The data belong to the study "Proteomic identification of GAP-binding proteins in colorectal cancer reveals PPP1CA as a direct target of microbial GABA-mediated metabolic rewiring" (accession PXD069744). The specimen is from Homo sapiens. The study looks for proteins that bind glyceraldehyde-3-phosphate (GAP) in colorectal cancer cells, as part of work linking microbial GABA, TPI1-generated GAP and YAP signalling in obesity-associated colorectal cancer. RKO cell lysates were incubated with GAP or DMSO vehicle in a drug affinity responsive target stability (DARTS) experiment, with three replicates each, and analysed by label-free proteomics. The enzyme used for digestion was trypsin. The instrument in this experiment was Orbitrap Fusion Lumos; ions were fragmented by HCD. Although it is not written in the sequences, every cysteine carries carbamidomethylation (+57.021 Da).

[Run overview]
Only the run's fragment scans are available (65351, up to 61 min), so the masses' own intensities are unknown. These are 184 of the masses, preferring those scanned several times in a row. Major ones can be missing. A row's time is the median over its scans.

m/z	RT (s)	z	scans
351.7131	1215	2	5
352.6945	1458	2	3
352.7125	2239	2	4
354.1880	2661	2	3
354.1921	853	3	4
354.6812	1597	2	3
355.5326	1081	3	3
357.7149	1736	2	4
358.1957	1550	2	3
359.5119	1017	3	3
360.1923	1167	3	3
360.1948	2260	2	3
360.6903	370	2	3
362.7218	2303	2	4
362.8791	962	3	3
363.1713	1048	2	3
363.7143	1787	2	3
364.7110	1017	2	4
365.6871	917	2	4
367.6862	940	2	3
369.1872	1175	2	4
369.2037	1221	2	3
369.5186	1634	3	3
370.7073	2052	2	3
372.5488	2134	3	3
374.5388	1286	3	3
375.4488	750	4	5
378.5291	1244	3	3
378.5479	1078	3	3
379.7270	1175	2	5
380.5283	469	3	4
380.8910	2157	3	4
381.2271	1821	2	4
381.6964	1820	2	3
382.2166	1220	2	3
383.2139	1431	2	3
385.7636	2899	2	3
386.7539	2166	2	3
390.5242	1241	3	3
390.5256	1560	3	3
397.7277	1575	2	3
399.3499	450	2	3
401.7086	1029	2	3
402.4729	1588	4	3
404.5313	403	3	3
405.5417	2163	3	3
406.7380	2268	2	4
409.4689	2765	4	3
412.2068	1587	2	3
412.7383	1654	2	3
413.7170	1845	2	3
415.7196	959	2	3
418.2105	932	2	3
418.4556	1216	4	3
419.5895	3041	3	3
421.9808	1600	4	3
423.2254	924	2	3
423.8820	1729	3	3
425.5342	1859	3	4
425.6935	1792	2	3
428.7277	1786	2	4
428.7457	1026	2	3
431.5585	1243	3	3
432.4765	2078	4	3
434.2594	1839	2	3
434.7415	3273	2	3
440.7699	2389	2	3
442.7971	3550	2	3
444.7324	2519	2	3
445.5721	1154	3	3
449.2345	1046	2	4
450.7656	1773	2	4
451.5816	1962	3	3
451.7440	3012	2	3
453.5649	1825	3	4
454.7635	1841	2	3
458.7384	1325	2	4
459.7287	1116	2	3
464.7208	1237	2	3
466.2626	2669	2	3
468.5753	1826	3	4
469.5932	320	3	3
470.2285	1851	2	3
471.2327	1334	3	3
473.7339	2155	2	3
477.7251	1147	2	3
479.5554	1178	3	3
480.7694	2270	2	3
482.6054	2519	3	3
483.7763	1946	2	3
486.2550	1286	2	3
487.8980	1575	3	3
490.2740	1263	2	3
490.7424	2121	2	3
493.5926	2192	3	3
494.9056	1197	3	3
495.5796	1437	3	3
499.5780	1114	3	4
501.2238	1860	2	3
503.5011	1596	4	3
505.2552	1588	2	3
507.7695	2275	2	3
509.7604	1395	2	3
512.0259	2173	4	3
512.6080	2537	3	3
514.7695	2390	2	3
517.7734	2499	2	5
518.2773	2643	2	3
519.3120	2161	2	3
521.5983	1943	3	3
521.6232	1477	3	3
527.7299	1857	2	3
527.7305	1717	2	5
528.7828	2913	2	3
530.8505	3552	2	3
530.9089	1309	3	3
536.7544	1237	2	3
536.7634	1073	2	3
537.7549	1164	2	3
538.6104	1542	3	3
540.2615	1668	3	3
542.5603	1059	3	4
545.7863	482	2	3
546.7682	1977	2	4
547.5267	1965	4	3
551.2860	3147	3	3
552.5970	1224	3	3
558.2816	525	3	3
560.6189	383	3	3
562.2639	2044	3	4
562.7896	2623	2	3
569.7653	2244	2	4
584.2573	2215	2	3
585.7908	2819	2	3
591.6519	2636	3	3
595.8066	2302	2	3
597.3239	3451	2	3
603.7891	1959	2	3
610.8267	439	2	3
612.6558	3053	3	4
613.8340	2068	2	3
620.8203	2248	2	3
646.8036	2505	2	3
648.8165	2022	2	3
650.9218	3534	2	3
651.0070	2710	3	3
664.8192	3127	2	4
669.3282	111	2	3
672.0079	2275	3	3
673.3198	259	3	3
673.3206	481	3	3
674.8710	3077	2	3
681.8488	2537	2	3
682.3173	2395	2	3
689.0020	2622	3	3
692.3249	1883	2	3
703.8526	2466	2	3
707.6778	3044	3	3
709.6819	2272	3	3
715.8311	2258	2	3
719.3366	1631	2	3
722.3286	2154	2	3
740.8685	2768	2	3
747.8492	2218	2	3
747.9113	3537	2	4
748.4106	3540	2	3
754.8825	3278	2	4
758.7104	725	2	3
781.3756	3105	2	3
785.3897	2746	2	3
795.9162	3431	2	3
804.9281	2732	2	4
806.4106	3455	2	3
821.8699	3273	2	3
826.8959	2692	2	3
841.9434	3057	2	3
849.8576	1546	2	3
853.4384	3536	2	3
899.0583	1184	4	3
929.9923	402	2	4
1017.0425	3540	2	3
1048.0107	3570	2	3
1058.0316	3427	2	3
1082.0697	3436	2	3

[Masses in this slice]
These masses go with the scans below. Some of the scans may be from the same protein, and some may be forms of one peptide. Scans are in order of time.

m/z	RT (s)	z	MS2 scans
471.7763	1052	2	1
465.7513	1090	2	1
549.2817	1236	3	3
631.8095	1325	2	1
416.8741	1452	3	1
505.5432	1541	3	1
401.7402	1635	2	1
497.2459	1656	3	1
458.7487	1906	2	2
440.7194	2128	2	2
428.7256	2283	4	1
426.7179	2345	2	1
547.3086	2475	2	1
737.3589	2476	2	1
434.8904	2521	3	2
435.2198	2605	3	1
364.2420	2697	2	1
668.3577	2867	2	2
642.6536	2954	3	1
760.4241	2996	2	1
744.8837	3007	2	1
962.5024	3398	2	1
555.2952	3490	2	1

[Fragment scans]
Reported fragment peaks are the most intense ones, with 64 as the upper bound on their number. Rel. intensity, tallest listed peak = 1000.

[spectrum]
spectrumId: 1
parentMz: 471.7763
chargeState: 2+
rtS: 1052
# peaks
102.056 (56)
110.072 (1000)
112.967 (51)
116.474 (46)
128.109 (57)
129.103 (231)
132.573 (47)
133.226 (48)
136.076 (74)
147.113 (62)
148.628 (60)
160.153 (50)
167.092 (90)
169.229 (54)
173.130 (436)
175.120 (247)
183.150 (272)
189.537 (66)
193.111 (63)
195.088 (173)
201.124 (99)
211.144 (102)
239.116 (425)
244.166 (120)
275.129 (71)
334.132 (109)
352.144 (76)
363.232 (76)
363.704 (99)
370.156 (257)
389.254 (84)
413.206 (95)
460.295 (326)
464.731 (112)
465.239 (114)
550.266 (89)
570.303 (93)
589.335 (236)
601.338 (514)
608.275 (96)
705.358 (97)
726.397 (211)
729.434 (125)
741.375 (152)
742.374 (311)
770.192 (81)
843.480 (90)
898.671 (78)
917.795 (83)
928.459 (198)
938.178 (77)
Interpreted peaks: no assignments
Peptide matches: none found

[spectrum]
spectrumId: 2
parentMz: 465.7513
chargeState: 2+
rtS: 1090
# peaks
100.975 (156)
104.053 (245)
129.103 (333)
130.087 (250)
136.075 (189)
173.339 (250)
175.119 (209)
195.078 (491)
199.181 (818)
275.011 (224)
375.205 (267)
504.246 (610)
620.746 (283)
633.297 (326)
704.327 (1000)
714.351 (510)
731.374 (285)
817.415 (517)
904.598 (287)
Interpreted peaks: 175.12 [y1 +R], 375.21 [y3 +EA], 504.25 [y4 +E], 633.30 [y5 +E], 704.33 [y6 +A], 817.42 [y7 +L], 199.18 [a2]
Peptide matches:
#1 LLAEEEAR, 0.99

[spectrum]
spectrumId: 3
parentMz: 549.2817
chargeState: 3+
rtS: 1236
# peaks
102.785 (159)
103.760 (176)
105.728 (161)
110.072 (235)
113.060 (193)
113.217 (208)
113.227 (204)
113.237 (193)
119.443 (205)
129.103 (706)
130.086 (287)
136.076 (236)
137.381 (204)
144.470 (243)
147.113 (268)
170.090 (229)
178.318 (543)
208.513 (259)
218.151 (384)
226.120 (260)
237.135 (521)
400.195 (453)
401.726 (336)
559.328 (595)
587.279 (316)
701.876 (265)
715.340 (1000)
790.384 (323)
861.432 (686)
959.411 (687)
Interpreted peaks: 147.11 [y1 +K], 218.15 [y2 +A], 559.33 [y5 +LNN], 401.73 [y7^2 +DK], 400.20 [b3 +REN], 715.34 [b6 +LSD], 959.41 [b8 +ED], 129.10 [y1-18], 130.09 [y1-17]
Peptide matches:
#1 RENLSDEDKLNNAK, 0.99

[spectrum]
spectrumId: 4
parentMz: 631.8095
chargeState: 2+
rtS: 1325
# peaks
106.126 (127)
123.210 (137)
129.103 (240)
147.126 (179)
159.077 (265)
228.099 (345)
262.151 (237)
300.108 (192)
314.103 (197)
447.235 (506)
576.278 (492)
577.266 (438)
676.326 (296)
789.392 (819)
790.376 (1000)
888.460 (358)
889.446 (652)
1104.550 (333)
Interpreted peaks: 262.15 [y2 +SR], 447.24 [y4 +GQ], 576.28 [y5 +E], 789.39 [y7 +NV], 888.46 [y8 +V], 1104.55 [y10 +SQ[Deamidated]], 159.08 [b2 +AS], 228.10 [b3-18]
Peptide matches:
#1 ASSQ[Deamidated]VNVEGQSR, 0.40
#2 ASSQVN[Deamidated]VEGQSR, 0.20
#3 ASSQVNVEGQ[Deamidated]SR, 0.10
Same sequence; the site is what is uncertain.

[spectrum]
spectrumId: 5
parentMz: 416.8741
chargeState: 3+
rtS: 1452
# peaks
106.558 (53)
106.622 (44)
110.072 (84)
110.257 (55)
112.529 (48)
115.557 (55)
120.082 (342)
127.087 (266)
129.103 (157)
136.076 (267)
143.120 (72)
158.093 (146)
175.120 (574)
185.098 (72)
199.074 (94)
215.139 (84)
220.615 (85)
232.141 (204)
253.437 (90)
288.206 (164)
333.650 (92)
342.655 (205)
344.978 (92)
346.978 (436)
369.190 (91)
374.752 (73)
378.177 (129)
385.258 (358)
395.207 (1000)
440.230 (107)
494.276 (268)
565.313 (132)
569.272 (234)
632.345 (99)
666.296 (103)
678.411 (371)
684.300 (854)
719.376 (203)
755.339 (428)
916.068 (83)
Interpreted peaks: 175.12 [y1 +R], 232.14 [y2 +G], 395.21 [y3 +Y], 494.28 [y4 +V], 565.31 [y5 +A], 369.19 [b3 +PRD], 185.10 [b3^2], 440.23 [b4 +A], 220.62 [b4^2], 569.27 [b5 +E], 684.30 [b6 +D], 342.66 [b6^2], 755.34 [b7 +A], 158.09 [y1-17], 378.18 [y3-17], 666.30 [b6-18], 333.65 [b6-18^2], 136.08 [imm(Y)]
Peptide matches:
#1 PRDAEDAVYGR, 0.99

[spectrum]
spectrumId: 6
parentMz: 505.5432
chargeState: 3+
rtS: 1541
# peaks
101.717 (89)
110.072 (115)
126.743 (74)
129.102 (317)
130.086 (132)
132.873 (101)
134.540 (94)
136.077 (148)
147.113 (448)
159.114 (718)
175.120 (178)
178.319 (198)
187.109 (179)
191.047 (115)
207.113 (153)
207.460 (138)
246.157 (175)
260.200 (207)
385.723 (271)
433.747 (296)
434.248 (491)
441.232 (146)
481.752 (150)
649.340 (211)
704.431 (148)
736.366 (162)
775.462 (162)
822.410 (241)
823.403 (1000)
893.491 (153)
Interpreted peaks: no assignments
Peptide matches: no reliable match

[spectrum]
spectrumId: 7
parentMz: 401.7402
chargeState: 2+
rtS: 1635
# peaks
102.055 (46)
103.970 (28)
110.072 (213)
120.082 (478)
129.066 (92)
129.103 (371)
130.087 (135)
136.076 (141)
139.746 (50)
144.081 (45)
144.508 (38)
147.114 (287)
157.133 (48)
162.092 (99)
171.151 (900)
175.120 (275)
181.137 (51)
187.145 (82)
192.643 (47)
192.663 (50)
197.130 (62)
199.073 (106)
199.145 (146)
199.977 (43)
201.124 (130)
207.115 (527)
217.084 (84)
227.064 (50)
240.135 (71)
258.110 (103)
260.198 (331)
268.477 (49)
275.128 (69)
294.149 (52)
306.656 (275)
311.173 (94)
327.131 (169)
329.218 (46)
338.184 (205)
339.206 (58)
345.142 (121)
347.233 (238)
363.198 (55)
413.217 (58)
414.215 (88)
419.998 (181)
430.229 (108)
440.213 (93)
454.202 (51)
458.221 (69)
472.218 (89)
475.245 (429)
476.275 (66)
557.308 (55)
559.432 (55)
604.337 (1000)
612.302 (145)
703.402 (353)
Interpreted peaks: 147.11 [y1 +K], 260.20 [y2 +L], 347.23 [y3 +S], 476.28 [y4 +Q[Deamidated]], 604.34 [y6 +GA], 703.40 [y7 +V], 199.15 [b2 +VV], 129.10 [y1-18], 130.09 [y1-17], 329.22 [y3-18], 181.14 [b2-18], 171.15 [a2], 258.11 [GAQ[Deamidated] internal], 345.14 [GAQ[Deamidated]S internal]
Peptide matches:
#1 VVGAQ[Deamidated]SLK, 0.99

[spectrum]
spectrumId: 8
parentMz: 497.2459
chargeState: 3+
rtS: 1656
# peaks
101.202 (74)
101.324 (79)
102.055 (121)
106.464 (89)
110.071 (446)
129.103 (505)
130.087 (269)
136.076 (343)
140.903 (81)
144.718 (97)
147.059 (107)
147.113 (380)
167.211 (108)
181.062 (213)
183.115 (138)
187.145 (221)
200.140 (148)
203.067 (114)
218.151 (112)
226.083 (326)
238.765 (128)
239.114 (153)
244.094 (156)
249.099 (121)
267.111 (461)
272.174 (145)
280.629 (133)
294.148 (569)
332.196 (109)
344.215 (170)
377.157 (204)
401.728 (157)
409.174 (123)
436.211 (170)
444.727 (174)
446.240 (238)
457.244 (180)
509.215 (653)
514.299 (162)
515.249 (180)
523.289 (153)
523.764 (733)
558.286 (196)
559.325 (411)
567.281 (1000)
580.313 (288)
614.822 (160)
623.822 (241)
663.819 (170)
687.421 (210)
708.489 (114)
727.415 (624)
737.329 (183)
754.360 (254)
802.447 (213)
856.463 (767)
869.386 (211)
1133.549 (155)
Relative to scan 3, the neutral mass is about 156.11 Da lighter. Shared peaks include that scan's y1, y2, y5 and y7^2. Moved by the same mass: that scan's b3 to 244.09 (b2 here).
Interpreted peaks: 147.11 [y1 +K], 218.15 [y2 +A], 332.20 [y3 +N], 446.24 [y4 +N], 559.33 [y5 +L], 687.42 [y6 +K], 344.22 [y6^2], 802.45 [y7 +D], 401.73 [y7^2], 523.76 [y9^2 +DE], 1133.55 [y10 +S], 567.28 [y10^2], 623.82 [y11^2 +L], 244.09 [b2 +EN], 129.10 [y1-18], 130.09 [y1-17], 200.14 [y2-18], 457.24 [y8-18^2], 515.25 [y9-17^2], 614.82 [y11-18^2], 226.08 [b2-18], 102.06 [a1]
Peptide matches:
#1 ENLSDEDKLNNAK, 0.99

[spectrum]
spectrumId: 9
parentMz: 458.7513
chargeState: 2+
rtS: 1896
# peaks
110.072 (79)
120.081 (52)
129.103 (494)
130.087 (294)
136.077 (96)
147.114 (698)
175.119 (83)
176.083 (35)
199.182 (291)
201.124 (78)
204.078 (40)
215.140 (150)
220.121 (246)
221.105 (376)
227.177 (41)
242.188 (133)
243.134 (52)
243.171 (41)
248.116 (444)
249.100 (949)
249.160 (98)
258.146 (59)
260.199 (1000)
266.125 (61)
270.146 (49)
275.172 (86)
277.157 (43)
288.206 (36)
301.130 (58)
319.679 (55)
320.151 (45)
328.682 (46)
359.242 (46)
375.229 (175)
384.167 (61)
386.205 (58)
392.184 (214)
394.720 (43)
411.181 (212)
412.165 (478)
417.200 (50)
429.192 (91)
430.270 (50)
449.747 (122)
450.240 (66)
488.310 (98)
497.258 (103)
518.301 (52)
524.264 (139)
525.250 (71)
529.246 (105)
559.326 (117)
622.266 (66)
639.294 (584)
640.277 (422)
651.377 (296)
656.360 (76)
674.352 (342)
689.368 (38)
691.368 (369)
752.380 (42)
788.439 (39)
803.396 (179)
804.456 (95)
Interpreted peaks: 147.11 [y1 +K], 260.20 [y2 +L], 375.23 [y3 +D], 488.31 [y4 +I], 651.38 [y5 +Y], 788.44 [y6 +H], 394.72 [y6^2], 266.13 [b2 +QH], 429.19 [b3 +Y], 129.10 [y1-18], 130.09 [y1-17], 242.19 [y2-18], 243.17 [y2-17], 386.21 [y6-17^2], 248.12 [b2-18], 249.10 [b2-17], 411.18 [b3-18], 412.17 [b3-17], 524.26 [b4-18], 525.25 [b4-17], 639.29 [b5-18], 640.28 [b5-17], 320.15 [b5-18^2], 752.38 [b6-18], 449.75 [p-18^2], 450.24 [p-17^2], 249.16 [YI-28 internal], 277.16 [YI internal], 301.13 [HY internal], 392.18 [YID internal], 529.25 [HYID internal], 110.07 [imm(H)], 136.08 [imm(Y)]
Peptide matches:
#1 QHYIDLK, 0.99

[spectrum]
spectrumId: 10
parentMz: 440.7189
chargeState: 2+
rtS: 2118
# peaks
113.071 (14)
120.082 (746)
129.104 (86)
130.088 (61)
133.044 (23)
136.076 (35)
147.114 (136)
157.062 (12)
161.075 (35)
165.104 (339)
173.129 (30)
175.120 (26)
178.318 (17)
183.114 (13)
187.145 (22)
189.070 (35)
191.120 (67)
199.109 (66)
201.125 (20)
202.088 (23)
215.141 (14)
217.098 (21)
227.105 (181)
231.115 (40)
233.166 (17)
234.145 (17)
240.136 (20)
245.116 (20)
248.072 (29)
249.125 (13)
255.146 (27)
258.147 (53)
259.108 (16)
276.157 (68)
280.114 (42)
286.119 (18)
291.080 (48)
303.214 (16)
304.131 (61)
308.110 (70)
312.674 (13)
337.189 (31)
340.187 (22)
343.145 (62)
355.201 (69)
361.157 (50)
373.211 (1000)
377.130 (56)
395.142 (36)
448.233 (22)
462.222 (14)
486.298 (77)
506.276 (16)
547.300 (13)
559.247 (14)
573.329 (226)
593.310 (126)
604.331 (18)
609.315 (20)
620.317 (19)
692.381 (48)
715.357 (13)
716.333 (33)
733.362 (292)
Interpreted peaks: 147.11 [y1 +K], 276.16 [y2 +E], 373.21 [y3 +P], 486.30 [y4 +L], 573.33 [y5 +S], 733.36 [y6 +C], 308.11 [b2 +FC], 395.14 [b3 +S], 129.10 [y1-18], 130.09 [y1-17], 258.15 [y2-18], 355.20 [y3-18], 715.36 [y6-18], 716.33 [y6-17], 377.13 [b3-18], 280.11 [a2], 173.13 [SL-28 internal], 183.11 [SL-18 internal], 199.11 [PE-28 internal], 201.13 [SL internal], 227.11 [PE internal], 248.07 [CS internal], 340.19 [LPE internal], 343.15 [CSL-18 internal], 361.16 [CSL internal], 120.08 [imm(F)], 133.04 [imm(C(cam))]
Peptide matches:
#1 FCSLPEK, 0.99

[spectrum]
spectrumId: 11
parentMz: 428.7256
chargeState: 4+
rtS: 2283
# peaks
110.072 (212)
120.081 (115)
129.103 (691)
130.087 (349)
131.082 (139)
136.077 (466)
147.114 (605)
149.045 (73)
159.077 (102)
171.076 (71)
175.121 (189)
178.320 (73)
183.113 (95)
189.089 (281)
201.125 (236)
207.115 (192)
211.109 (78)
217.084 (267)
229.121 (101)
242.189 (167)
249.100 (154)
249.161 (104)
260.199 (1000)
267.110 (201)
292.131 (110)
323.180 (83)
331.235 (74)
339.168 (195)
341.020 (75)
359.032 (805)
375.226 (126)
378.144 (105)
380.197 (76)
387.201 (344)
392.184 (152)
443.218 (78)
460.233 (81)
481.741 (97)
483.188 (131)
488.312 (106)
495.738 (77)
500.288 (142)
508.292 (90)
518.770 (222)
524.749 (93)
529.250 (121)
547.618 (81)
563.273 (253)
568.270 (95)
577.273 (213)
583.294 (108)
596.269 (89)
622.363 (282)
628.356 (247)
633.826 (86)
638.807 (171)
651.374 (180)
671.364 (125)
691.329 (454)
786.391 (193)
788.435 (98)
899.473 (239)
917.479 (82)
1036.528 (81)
Compared with scan 9, the neutral mass is about 795.39 Da heavier. Recurring here: scan 9's y1, y2, y3, y4, y5 and y6.
Interpreted peaks: 147.11 [y1 +K], 260.20 [y2 +L], 375.23 [y3 +D], 488.31 [y4 +I], 651.37 [y5 +Y], 788.44 [y6 +H], 917.48 [y7 +Q[Deamidated]], 547.62 [y13^3], 159.08 [b2 +AS], 129.10 [y1-18], 130.09 [y1-17], 242.19 [y2-18], 899.47 [y7-18], 131.08 [a2], 380.20 [EHL internal], 392.18 [YID internal], 483.19 [SEEH internal], 508.29 [EHLK internal], 110.07 [imm(H)], 136.08 [imm(Y)]
Peptide matches:
#1 ASEEHLKQ[Deamidated]HYIDLK, 0.98

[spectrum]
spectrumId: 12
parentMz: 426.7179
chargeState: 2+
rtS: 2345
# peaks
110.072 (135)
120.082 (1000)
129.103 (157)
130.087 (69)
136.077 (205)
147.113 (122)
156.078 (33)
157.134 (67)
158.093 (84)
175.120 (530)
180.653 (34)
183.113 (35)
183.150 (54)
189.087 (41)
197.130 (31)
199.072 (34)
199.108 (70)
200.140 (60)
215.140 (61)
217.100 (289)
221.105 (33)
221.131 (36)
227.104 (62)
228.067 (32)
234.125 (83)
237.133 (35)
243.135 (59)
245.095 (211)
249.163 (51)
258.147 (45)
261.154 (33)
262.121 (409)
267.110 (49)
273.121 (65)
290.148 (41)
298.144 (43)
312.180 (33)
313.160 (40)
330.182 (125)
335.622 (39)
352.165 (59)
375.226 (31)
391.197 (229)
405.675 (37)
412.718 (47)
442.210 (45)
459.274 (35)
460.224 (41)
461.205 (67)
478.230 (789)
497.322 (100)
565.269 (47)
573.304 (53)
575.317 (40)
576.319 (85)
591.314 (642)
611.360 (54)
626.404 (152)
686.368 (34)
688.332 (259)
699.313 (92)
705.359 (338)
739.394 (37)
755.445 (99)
Interpreted peaks: 175.12 [y1 +R], 290.15 [y2 +D], 391.20 [y3 +T], 478.23 [y4 +S], 591.31 [y5 +I], 705.36 [y6 +N], 262.12 [b2 +FN], 158.09 [y1-17], 273.12 [y2-17], 461.21 [y4-17], 573.30 [y5-18], 688.33 [y6-17], 245.10 [b2-17], 234.13 [a2], 189.09 [ST internal], 120.08 [imm(F)]
Peptide matches:
#1 FNISTDR, 0.99

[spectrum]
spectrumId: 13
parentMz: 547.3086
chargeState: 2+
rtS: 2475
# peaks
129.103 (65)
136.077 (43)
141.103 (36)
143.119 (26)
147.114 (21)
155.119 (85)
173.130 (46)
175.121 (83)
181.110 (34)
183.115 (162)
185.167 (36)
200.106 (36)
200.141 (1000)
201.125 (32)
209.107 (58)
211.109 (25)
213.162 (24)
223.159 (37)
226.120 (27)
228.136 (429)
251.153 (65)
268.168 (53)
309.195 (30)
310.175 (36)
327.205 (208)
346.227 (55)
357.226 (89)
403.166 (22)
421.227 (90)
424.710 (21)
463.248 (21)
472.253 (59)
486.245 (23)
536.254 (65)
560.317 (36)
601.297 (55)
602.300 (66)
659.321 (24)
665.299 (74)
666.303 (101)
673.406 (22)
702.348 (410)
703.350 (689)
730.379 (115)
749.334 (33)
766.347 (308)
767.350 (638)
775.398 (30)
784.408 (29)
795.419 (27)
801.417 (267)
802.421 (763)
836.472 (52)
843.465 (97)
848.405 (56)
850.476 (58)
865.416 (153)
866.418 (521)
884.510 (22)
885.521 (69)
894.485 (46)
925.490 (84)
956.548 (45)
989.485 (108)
Interpreted peaks: 175.12 [y1 +R], 730.38 [y6], 843.47 [y7 +L], 956.55 [y8 +L], 251.15 [b2 +HL], 346.23 [b3-18], 223.16 [a2]
Peptide matches:
#1 HLLPVETQ[Deamidated]R, 0.45

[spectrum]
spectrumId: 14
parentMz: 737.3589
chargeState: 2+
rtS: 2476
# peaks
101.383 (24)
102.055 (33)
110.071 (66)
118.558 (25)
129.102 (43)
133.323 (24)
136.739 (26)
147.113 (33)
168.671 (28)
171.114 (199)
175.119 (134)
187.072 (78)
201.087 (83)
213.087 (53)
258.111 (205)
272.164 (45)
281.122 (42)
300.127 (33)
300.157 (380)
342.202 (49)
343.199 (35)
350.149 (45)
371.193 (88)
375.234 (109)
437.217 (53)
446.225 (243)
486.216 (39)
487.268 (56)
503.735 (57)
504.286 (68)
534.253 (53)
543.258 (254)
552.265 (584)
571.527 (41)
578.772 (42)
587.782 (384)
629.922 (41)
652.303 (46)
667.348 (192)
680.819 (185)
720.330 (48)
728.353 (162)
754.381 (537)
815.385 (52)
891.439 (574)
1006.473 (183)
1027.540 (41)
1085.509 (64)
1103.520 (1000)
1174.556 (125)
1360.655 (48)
Interpreted peaks: 175.12 [y1 +R], 375.23 [y3 +SL], 504.29 [y4 +E], 667.35 [y5 +Y], 754.38 [y6 +S], 891.44 [y7 +H], 446.23 [y7^2], 1006.47 [y8 +D], 503.74 [y8^2], 1103.52 [y9 +P], 552.27 [y9^2], 1174.56 [y10 +A], 587.78 [y10^2], 652.30 [y11^2 +E], 680.82 [y12^2 +G], 171.11 [b2 +LG], 300.16 [b3 +E], 371.19 [b4 +A], 720.33 [b7 +PDH], 437.22 [y7-18^2], 1085.51 [y9-18], 543.26 [y9-18^2], 578.77 [y10-18^2], 272.16 [a3], 343.20 [a4], 728.35 [p-18^2], 187.07 [GE internal], 201.09 [EA internal], 213.09 [PD internal], 258.11 [GEA internal], 350.15 [PDH internal], 102.06 [imm(E)], 110.07 [imm(H)]
Peptide matches:
#1 LGEAPDHSYESLR, 0.99

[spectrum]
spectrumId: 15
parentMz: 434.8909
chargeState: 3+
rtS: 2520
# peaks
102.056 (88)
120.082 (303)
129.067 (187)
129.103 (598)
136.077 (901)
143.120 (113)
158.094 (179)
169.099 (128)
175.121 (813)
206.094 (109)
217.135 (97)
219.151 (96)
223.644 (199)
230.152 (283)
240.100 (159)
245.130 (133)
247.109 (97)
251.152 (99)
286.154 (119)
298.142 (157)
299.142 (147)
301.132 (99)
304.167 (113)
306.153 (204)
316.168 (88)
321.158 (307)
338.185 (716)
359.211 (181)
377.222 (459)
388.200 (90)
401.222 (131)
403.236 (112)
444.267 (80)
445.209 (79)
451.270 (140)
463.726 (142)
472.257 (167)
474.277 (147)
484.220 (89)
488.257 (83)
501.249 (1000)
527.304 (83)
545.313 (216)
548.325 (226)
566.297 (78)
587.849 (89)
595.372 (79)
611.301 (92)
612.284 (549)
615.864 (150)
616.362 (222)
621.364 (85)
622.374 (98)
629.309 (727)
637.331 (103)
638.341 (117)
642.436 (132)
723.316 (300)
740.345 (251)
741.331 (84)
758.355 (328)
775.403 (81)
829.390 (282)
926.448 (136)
Interpreted peaks: 175.12 [y1 +R], 338.19 [y2 +Y], 501.25 [y3 +Y], 629.31 [y4 +Q], 758.36 [y5 +E], 829.39 [y6 +A], 926.45 [y7 +P], 463.73 [y7^2], 230.15 [b2 +TK], 377.22 [b3 +F], 474.28 [b4 +P], 545.31 [b5 +A], 158.09 [y1-17], 321.16 [y2-17], 484.22 [y3-17], 611.30 [y4-18], 612.28 [y4-17], 740.35 [y5-18], 741.33 [y5-17], 359.21 [b3-18], 527.30 [b5-18], 169.10 [PA internal], 217.14 [FP-28 internal], 245.13 [FP internal], 298.14 [PAE internal], 316.17 [FPA internal], 444.27 [KFPA internal], 445.21 [FPAE internal], 102.06 [imm(E)], 120.08 [imm(F)], 136.08 [imm(Y)]
Peptide matches:
#1 TKFPAEQYYR, 0.99

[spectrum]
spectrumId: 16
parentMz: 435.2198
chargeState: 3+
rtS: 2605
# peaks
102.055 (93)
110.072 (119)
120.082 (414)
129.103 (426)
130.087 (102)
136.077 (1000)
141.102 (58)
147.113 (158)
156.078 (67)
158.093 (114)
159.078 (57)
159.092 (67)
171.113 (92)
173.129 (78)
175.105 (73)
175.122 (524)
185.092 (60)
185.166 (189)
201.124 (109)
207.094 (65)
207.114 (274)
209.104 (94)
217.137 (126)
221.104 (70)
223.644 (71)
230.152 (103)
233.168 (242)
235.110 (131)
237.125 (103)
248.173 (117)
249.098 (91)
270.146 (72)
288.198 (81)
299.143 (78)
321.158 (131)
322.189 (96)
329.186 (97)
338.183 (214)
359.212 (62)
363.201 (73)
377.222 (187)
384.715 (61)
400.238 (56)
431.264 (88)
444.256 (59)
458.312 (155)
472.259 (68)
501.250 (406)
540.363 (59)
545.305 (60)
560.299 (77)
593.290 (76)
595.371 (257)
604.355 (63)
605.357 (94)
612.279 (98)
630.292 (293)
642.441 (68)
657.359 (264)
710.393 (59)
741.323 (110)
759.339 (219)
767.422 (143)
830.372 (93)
Against scan 15, this peptide measures about 0.99 Da heavier. Recurring here: scan 15's b2, b3, b5, y1, y2 and y3. Shifted by that mass: scan 15's y4 to 630.29, y5 to 759.34, y6 to 830.37.
Interpreted peaks: 175.12 [y1 +R], 338.18 [y2 +Y], 501.25 [y3 +Y], 630.29 [y4 +Q[Deamidated]], 759.34 [y5 +E], 830.37 [y6 +A], 230.15 [b2 +TK], 377.22 [b3 +F], 545.31 [b5 +PA], 158.09 [y1-17], 321.16 [y2-17], 612.28 [y4-18], 741.32 [y5-18], 593.29 [y9-17^2], 359.21 [b3-18], 102.06 [imm(E)], 120.08 [imm(F)], 136.08 [imm(Y)]
Peptide matches:
#1 TKFPAEQ[Deamidated]YYR, 0.99

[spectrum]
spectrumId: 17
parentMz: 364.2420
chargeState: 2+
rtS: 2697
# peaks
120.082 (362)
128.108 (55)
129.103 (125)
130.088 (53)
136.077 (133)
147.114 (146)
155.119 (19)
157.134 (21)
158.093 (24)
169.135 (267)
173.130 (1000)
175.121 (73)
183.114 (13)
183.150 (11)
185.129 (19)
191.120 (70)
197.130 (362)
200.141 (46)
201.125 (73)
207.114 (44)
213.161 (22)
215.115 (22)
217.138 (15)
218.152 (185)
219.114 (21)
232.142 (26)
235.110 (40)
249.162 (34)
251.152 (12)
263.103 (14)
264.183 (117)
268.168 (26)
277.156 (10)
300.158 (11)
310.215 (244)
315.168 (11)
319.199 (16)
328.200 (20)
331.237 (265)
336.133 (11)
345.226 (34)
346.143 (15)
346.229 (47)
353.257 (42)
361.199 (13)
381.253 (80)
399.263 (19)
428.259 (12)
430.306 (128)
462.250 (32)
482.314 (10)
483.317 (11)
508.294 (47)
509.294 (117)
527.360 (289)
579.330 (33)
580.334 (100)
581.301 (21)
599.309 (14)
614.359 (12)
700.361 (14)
Interpreted peaks: 147.11 [y1 +K], 218.15 [y2 +A], 331.24 [y3 +L], 430.31 [y4 +V], 527.36 [y5 +P], 264.18 [y5^2], 201.13 [b2 +SI], 129.10 [y1-18], 130.09 [y1-17], 200.14 [y2-18], 183.11 [b2-18], 173.13 [a2], 157.13 [LA-28 internal], 169.14 [PV-28 internal], 185.13 [LA internal], 197.13 [PV internal], 213.16 [VL internal], 310.22 [IPV internal], 381.25 [PVLA internal]
Peptide matches:
#1 SIPVLAK, 0.80

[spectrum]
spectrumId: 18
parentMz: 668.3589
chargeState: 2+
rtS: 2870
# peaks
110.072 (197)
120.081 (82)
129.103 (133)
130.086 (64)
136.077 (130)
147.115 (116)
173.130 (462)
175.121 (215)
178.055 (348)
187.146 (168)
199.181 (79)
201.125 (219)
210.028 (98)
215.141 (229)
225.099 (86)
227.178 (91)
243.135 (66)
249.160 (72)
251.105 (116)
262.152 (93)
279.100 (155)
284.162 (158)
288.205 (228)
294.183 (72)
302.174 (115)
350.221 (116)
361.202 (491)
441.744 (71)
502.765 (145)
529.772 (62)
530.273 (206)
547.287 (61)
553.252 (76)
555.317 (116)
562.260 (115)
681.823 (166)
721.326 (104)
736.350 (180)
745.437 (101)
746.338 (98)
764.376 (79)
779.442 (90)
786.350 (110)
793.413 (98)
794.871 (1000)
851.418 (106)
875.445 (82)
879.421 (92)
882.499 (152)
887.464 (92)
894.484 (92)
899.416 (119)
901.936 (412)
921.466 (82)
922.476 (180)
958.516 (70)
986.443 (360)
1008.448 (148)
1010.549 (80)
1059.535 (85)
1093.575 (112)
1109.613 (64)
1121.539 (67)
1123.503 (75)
Interpreted peaks: 175.12 [y1 +R], 288.21 [y2 +L], 779.44 [y6], 894.48 [y7 +D], 1093.58 [y9 +AQ], 547.29 [y9^2], 243.14 [b2 +EI], 502.77 [y8-18^2], 215.14 [a2], 120.08 [imm(F)]
Peptide matches:
#1 EIAQDFKTDLR, 0.30

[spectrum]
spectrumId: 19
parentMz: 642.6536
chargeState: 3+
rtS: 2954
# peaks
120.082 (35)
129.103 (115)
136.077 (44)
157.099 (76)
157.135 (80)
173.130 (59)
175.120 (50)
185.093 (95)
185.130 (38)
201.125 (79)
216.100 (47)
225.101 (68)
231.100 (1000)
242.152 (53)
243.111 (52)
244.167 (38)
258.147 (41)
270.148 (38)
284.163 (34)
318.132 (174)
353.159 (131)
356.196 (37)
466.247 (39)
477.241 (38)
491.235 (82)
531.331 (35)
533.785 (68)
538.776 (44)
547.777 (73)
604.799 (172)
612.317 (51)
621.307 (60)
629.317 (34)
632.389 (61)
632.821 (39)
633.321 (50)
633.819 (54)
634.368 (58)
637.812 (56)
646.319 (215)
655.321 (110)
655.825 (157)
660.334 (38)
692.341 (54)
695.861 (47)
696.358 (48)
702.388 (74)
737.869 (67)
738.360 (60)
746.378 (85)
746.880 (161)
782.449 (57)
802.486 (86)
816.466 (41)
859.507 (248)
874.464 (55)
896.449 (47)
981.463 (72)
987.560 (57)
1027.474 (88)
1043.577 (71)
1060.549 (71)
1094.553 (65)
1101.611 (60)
Interpreted peaks: 231.10 [y2 +PD], 318.13 [y3 +S], 216.10 [b2 +TN], 353.16 [b3 +H], 466.25 [b4 +I], 981.46 [b9], 491.24 [b9^2], 1094.55 [b10 +L], 547.78 [b10^2], 604.80 [b11^2 +N], 655.32 [b12^2 +T], 538.78 [b10-18^2], 646.32 [b12-18^2], 746.38 [b14-18^2], 157.10 [SP-28 internal], 173.13 [TV-28 internal], 185.09 [SP internal], 201.13 [TV internal], 284.16 [VSP internal], 136.08 [imm(Y)], 655.83 [b12^2 13C]
Peptide matches:
#1 TNHIGHTGYLNTVTVSPD, 0.99

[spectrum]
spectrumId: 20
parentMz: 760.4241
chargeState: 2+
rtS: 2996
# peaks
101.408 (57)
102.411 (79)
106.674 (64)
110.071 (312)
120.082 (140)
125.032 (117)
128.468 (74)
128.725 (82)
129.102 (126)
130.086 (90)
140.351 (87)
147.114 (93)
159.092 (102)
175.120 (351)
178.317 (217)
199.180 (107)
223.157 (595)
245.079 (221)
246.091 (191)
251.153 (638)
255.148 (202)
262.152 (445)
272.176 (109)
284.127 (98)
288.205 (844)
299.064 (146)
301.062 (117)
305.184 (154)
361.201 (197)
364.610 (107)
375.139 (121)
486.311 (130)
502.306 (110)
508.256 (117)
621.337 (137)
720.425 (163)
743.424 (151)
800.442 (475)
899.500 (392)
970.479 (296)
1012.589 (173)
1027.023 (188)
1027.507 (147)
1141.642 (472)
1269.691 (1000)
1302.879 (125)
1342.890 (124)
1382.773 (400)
Interpreted peaks: 175.12 [y1 +R], 272.18 [y2 +P], 486.31 [y4 +TL], 743.42 [y6 +QE], 800.44 [y7 +G], 899.50 [y8 +V], 1012.59 [y9 +L], 1141.64 [y10 +E], 1269.69 [y11 +Q], 1382.77 [y12 +L], 251.15 [b2 +HL], 508.26 [b4 +QE], 621.34 [b5 +L], 255.15 [y2-17], 361.20 [b3-18], 223.16 [a2], 110.07 [imm(H)]
Peptide matches:
#1 HLQELVGQETLPR, 0.99

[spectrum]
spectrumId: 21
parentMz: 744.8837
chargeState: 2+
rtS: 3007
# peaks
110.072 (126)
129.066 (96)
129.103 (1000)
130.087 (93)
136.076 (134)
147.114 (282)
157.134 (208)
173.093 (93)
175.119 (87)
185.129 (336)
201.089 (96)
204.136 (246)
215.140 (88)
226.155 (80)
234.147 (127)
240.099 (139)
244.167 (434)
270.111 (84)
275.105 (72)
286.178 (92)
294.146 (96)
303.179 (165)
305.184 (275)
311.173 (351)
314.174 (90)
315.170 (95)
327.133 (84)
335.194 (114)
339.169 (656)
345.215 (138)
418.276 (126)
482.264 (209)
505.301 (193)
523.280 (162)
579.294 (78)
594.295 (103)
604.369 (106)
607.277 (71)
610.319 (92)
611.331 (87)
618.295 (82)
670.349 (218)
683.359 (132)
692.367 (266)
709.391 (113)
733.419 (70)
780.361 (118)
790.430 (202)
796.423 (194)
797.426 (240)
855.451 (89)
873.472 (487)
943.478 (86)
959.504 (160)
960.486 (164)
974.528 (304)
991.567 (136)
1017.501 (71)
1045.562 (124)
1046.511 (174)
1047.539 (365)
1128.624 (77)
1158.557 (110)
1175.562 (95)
Interpreted peaks: no assignments
Peptide matches: no reliable match

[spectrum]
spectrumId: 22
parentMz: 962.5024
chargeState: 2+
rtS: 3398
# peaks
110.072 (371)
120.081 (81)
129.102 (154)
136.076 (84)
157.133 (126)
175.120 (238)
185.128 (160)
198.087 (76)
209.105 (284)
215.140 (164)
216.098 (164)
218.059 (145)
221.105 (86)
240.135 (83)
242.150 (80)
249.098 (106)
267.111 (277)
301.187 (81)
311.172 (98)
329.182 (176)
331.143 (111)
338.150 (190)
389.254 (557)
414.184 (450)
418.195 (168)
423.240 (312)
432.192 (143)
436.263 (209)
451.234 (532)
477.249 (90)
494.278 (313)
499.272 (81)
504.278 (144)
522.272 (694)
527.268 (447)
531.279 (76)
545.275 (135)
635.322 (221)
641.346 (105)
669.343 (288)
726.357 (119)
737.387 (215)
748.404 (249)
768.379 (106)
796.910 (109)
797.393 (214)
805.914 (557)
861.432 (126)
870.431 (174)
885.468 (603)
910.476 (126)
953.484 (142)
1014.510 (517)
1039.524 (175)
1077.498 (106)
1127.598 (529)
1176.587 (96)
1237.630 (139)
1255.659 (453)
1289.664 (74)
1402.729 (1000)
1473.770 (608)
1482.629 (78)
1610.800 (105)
Interpreted peaks: 175.12 [y1 +R], 389.25 [y3 +LT], 504.28 [y4 +D], 635.32 [y5 +M], 748.40 [y6 +I], 885.47 [y7 +H], 1014.51 [y8 +E], 1127.60 [y9 +L], 1255.66 [y10 +Q], 1402.73 [y11 +F], 1473.77 [y12 +A], 737.39 [y12^2], 1610.80 [y13 +H], 805.91 [y13^2], 870.43 [y14^2 +E], 185.13 [b2 +AL], 451.23 [b4 +EH], 522.27 [b5 +A], 669.34 [b6 +F], 797.39 [b7 +Q], 910.48 [b8 +L], 1039.52 [b9 +E], 1176.59 [b10 +H], 1289.66 [b11 +I], 768.38 [b13^2 +MD], 1237.63 [y10-18], 796.91 [y13-18^2], 861.43 [y14-18^2], 157.13 [a2], 423.24 [a4], 494.28 [a5], 641.35 [a6], 953.48 [p-18^2], 209.11 [HA internal], 215.14 [LT internal], 242.15 [QL internal], 249.10 [EH-18 internal], 267.11 [EH internal], 338.15 [EHA internal], 110.07 [imm(H)], 120.08 [imm(F)]
Peptide matches:
#1 ALEHAFQLEHIMDLTR, 0.99

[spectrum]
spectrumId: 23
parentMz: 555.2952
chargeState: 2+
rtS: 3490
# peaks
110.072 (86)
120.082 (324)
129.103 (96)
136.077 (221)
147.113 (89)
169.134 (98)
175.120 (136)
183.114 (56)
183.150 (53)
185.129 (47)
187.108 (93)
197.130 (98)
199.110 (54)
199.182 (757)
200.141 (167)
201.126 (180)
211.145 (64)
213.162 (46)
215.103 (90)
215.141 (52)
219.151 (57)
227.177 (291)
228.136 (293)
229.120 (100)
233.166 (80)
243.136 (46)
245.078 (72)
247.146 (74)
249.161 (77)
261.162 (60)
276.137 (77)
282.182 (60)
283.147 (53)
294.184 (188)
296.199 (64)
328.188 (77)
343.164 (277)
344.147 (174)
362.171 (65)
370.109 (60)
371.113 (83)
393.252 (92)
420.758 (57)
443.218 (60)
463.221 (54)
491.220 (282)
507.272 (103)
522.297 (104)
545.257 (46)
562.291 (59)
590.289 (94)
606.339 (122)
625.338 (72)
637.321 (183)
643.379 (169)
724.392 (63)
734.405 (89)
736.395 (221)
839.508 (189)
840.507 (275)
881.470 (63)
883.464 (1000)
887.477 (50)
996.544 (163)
Interpreted peaks: 175.12 [y1 +R], 507.27 [y4 +AFN], 606.34 [y5 +V], 734.41 [y6 +Q], 881.47 [y7 +F], 229.12 [b2 +DL], 201.13 [a2], 120.08 [imm(F)]
Peptide matches:
#1 DLFQVAFNR, 0.85

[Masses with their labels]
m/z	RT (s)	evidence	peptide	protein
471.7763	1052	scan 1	unlabelled	-
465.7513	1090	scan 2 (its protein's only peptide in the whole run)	LLAEEEAR	ANKRD24 (rests on one peptide)
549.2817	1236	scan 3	RENLSDEDKLNNAK	PLS1
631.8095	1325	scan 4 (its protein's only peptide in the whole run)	ASSQ[Deamidated]VNVEGQSR (only a guess)	RGS10, if the peptide is right (rests on one peptide)
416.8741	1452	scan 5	PRDAEDAVYGR	SRSF1
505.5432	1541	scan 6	unlabelled	-
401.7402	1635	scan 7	VVGAQ[Deamidated]SLK	PGD
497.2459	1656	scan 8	ENLSDEDKLNNAK	PLS1
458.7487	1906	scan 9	QHYIDLK	NME2 (or a close relative)
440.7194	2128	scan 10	FCSLPEK	TPP2
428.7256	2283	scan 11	ASEEHLKQ[Deamidated]HYIDLK	NME2 (or a close relative)
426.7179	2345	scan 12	FNISTDR	CSDE1
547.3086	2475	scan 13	HLLPVETQ[Deamidated]R (only a guess)	DYNC1H1, if the peptide is right
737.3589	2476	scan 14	LGEAPDHSYESLR	ECH1
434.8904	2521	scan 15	TKFPAEQYYR	TSN
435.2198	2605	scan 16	TKFPAEQ[Deamidated]YYR	TSN
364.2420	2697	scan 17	SIPVLAK (uncertain)	UBE2V2 (or a close relative), if the peptide is right
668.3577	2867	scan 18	EIAQDFKTDLR (only a guess)	H3-3A (or a close relative), if the peptide is right
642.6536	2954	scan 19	TNHIGHTGYLNTVTVSPD	RACK1
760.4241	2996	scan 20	HLQELVGQETLPR	NELFB
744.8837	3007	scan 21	unlabelled	-
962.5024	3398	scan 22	ALEHAFQLEHIMDLTR	DYNC1H1
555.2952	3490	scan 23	DLFQVAFNR	DYNC1H1

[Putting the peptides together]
- Scans 3 and 8: 2 peptides of Plastin-1 (PLS1, Q14651). These scans cover residues 572-585 of its 629 residues.
- Scans 9 and 11: 2 peptides of Isoform 3 of Nucleoside diphosphate kinase B (NME2, P22392-2). These scans cover residues 158-171 of its 267 residues. Each could also come from a close relative.
- Scans 22 and 23: 2 peptides of Cytoplasmic dynein 1 heavy chain 1 (DYNC1H1, Q14204). These scans cover residues 2436-2451 and 3862-3870 of its 4646 residues. Scan 13 may belong here too.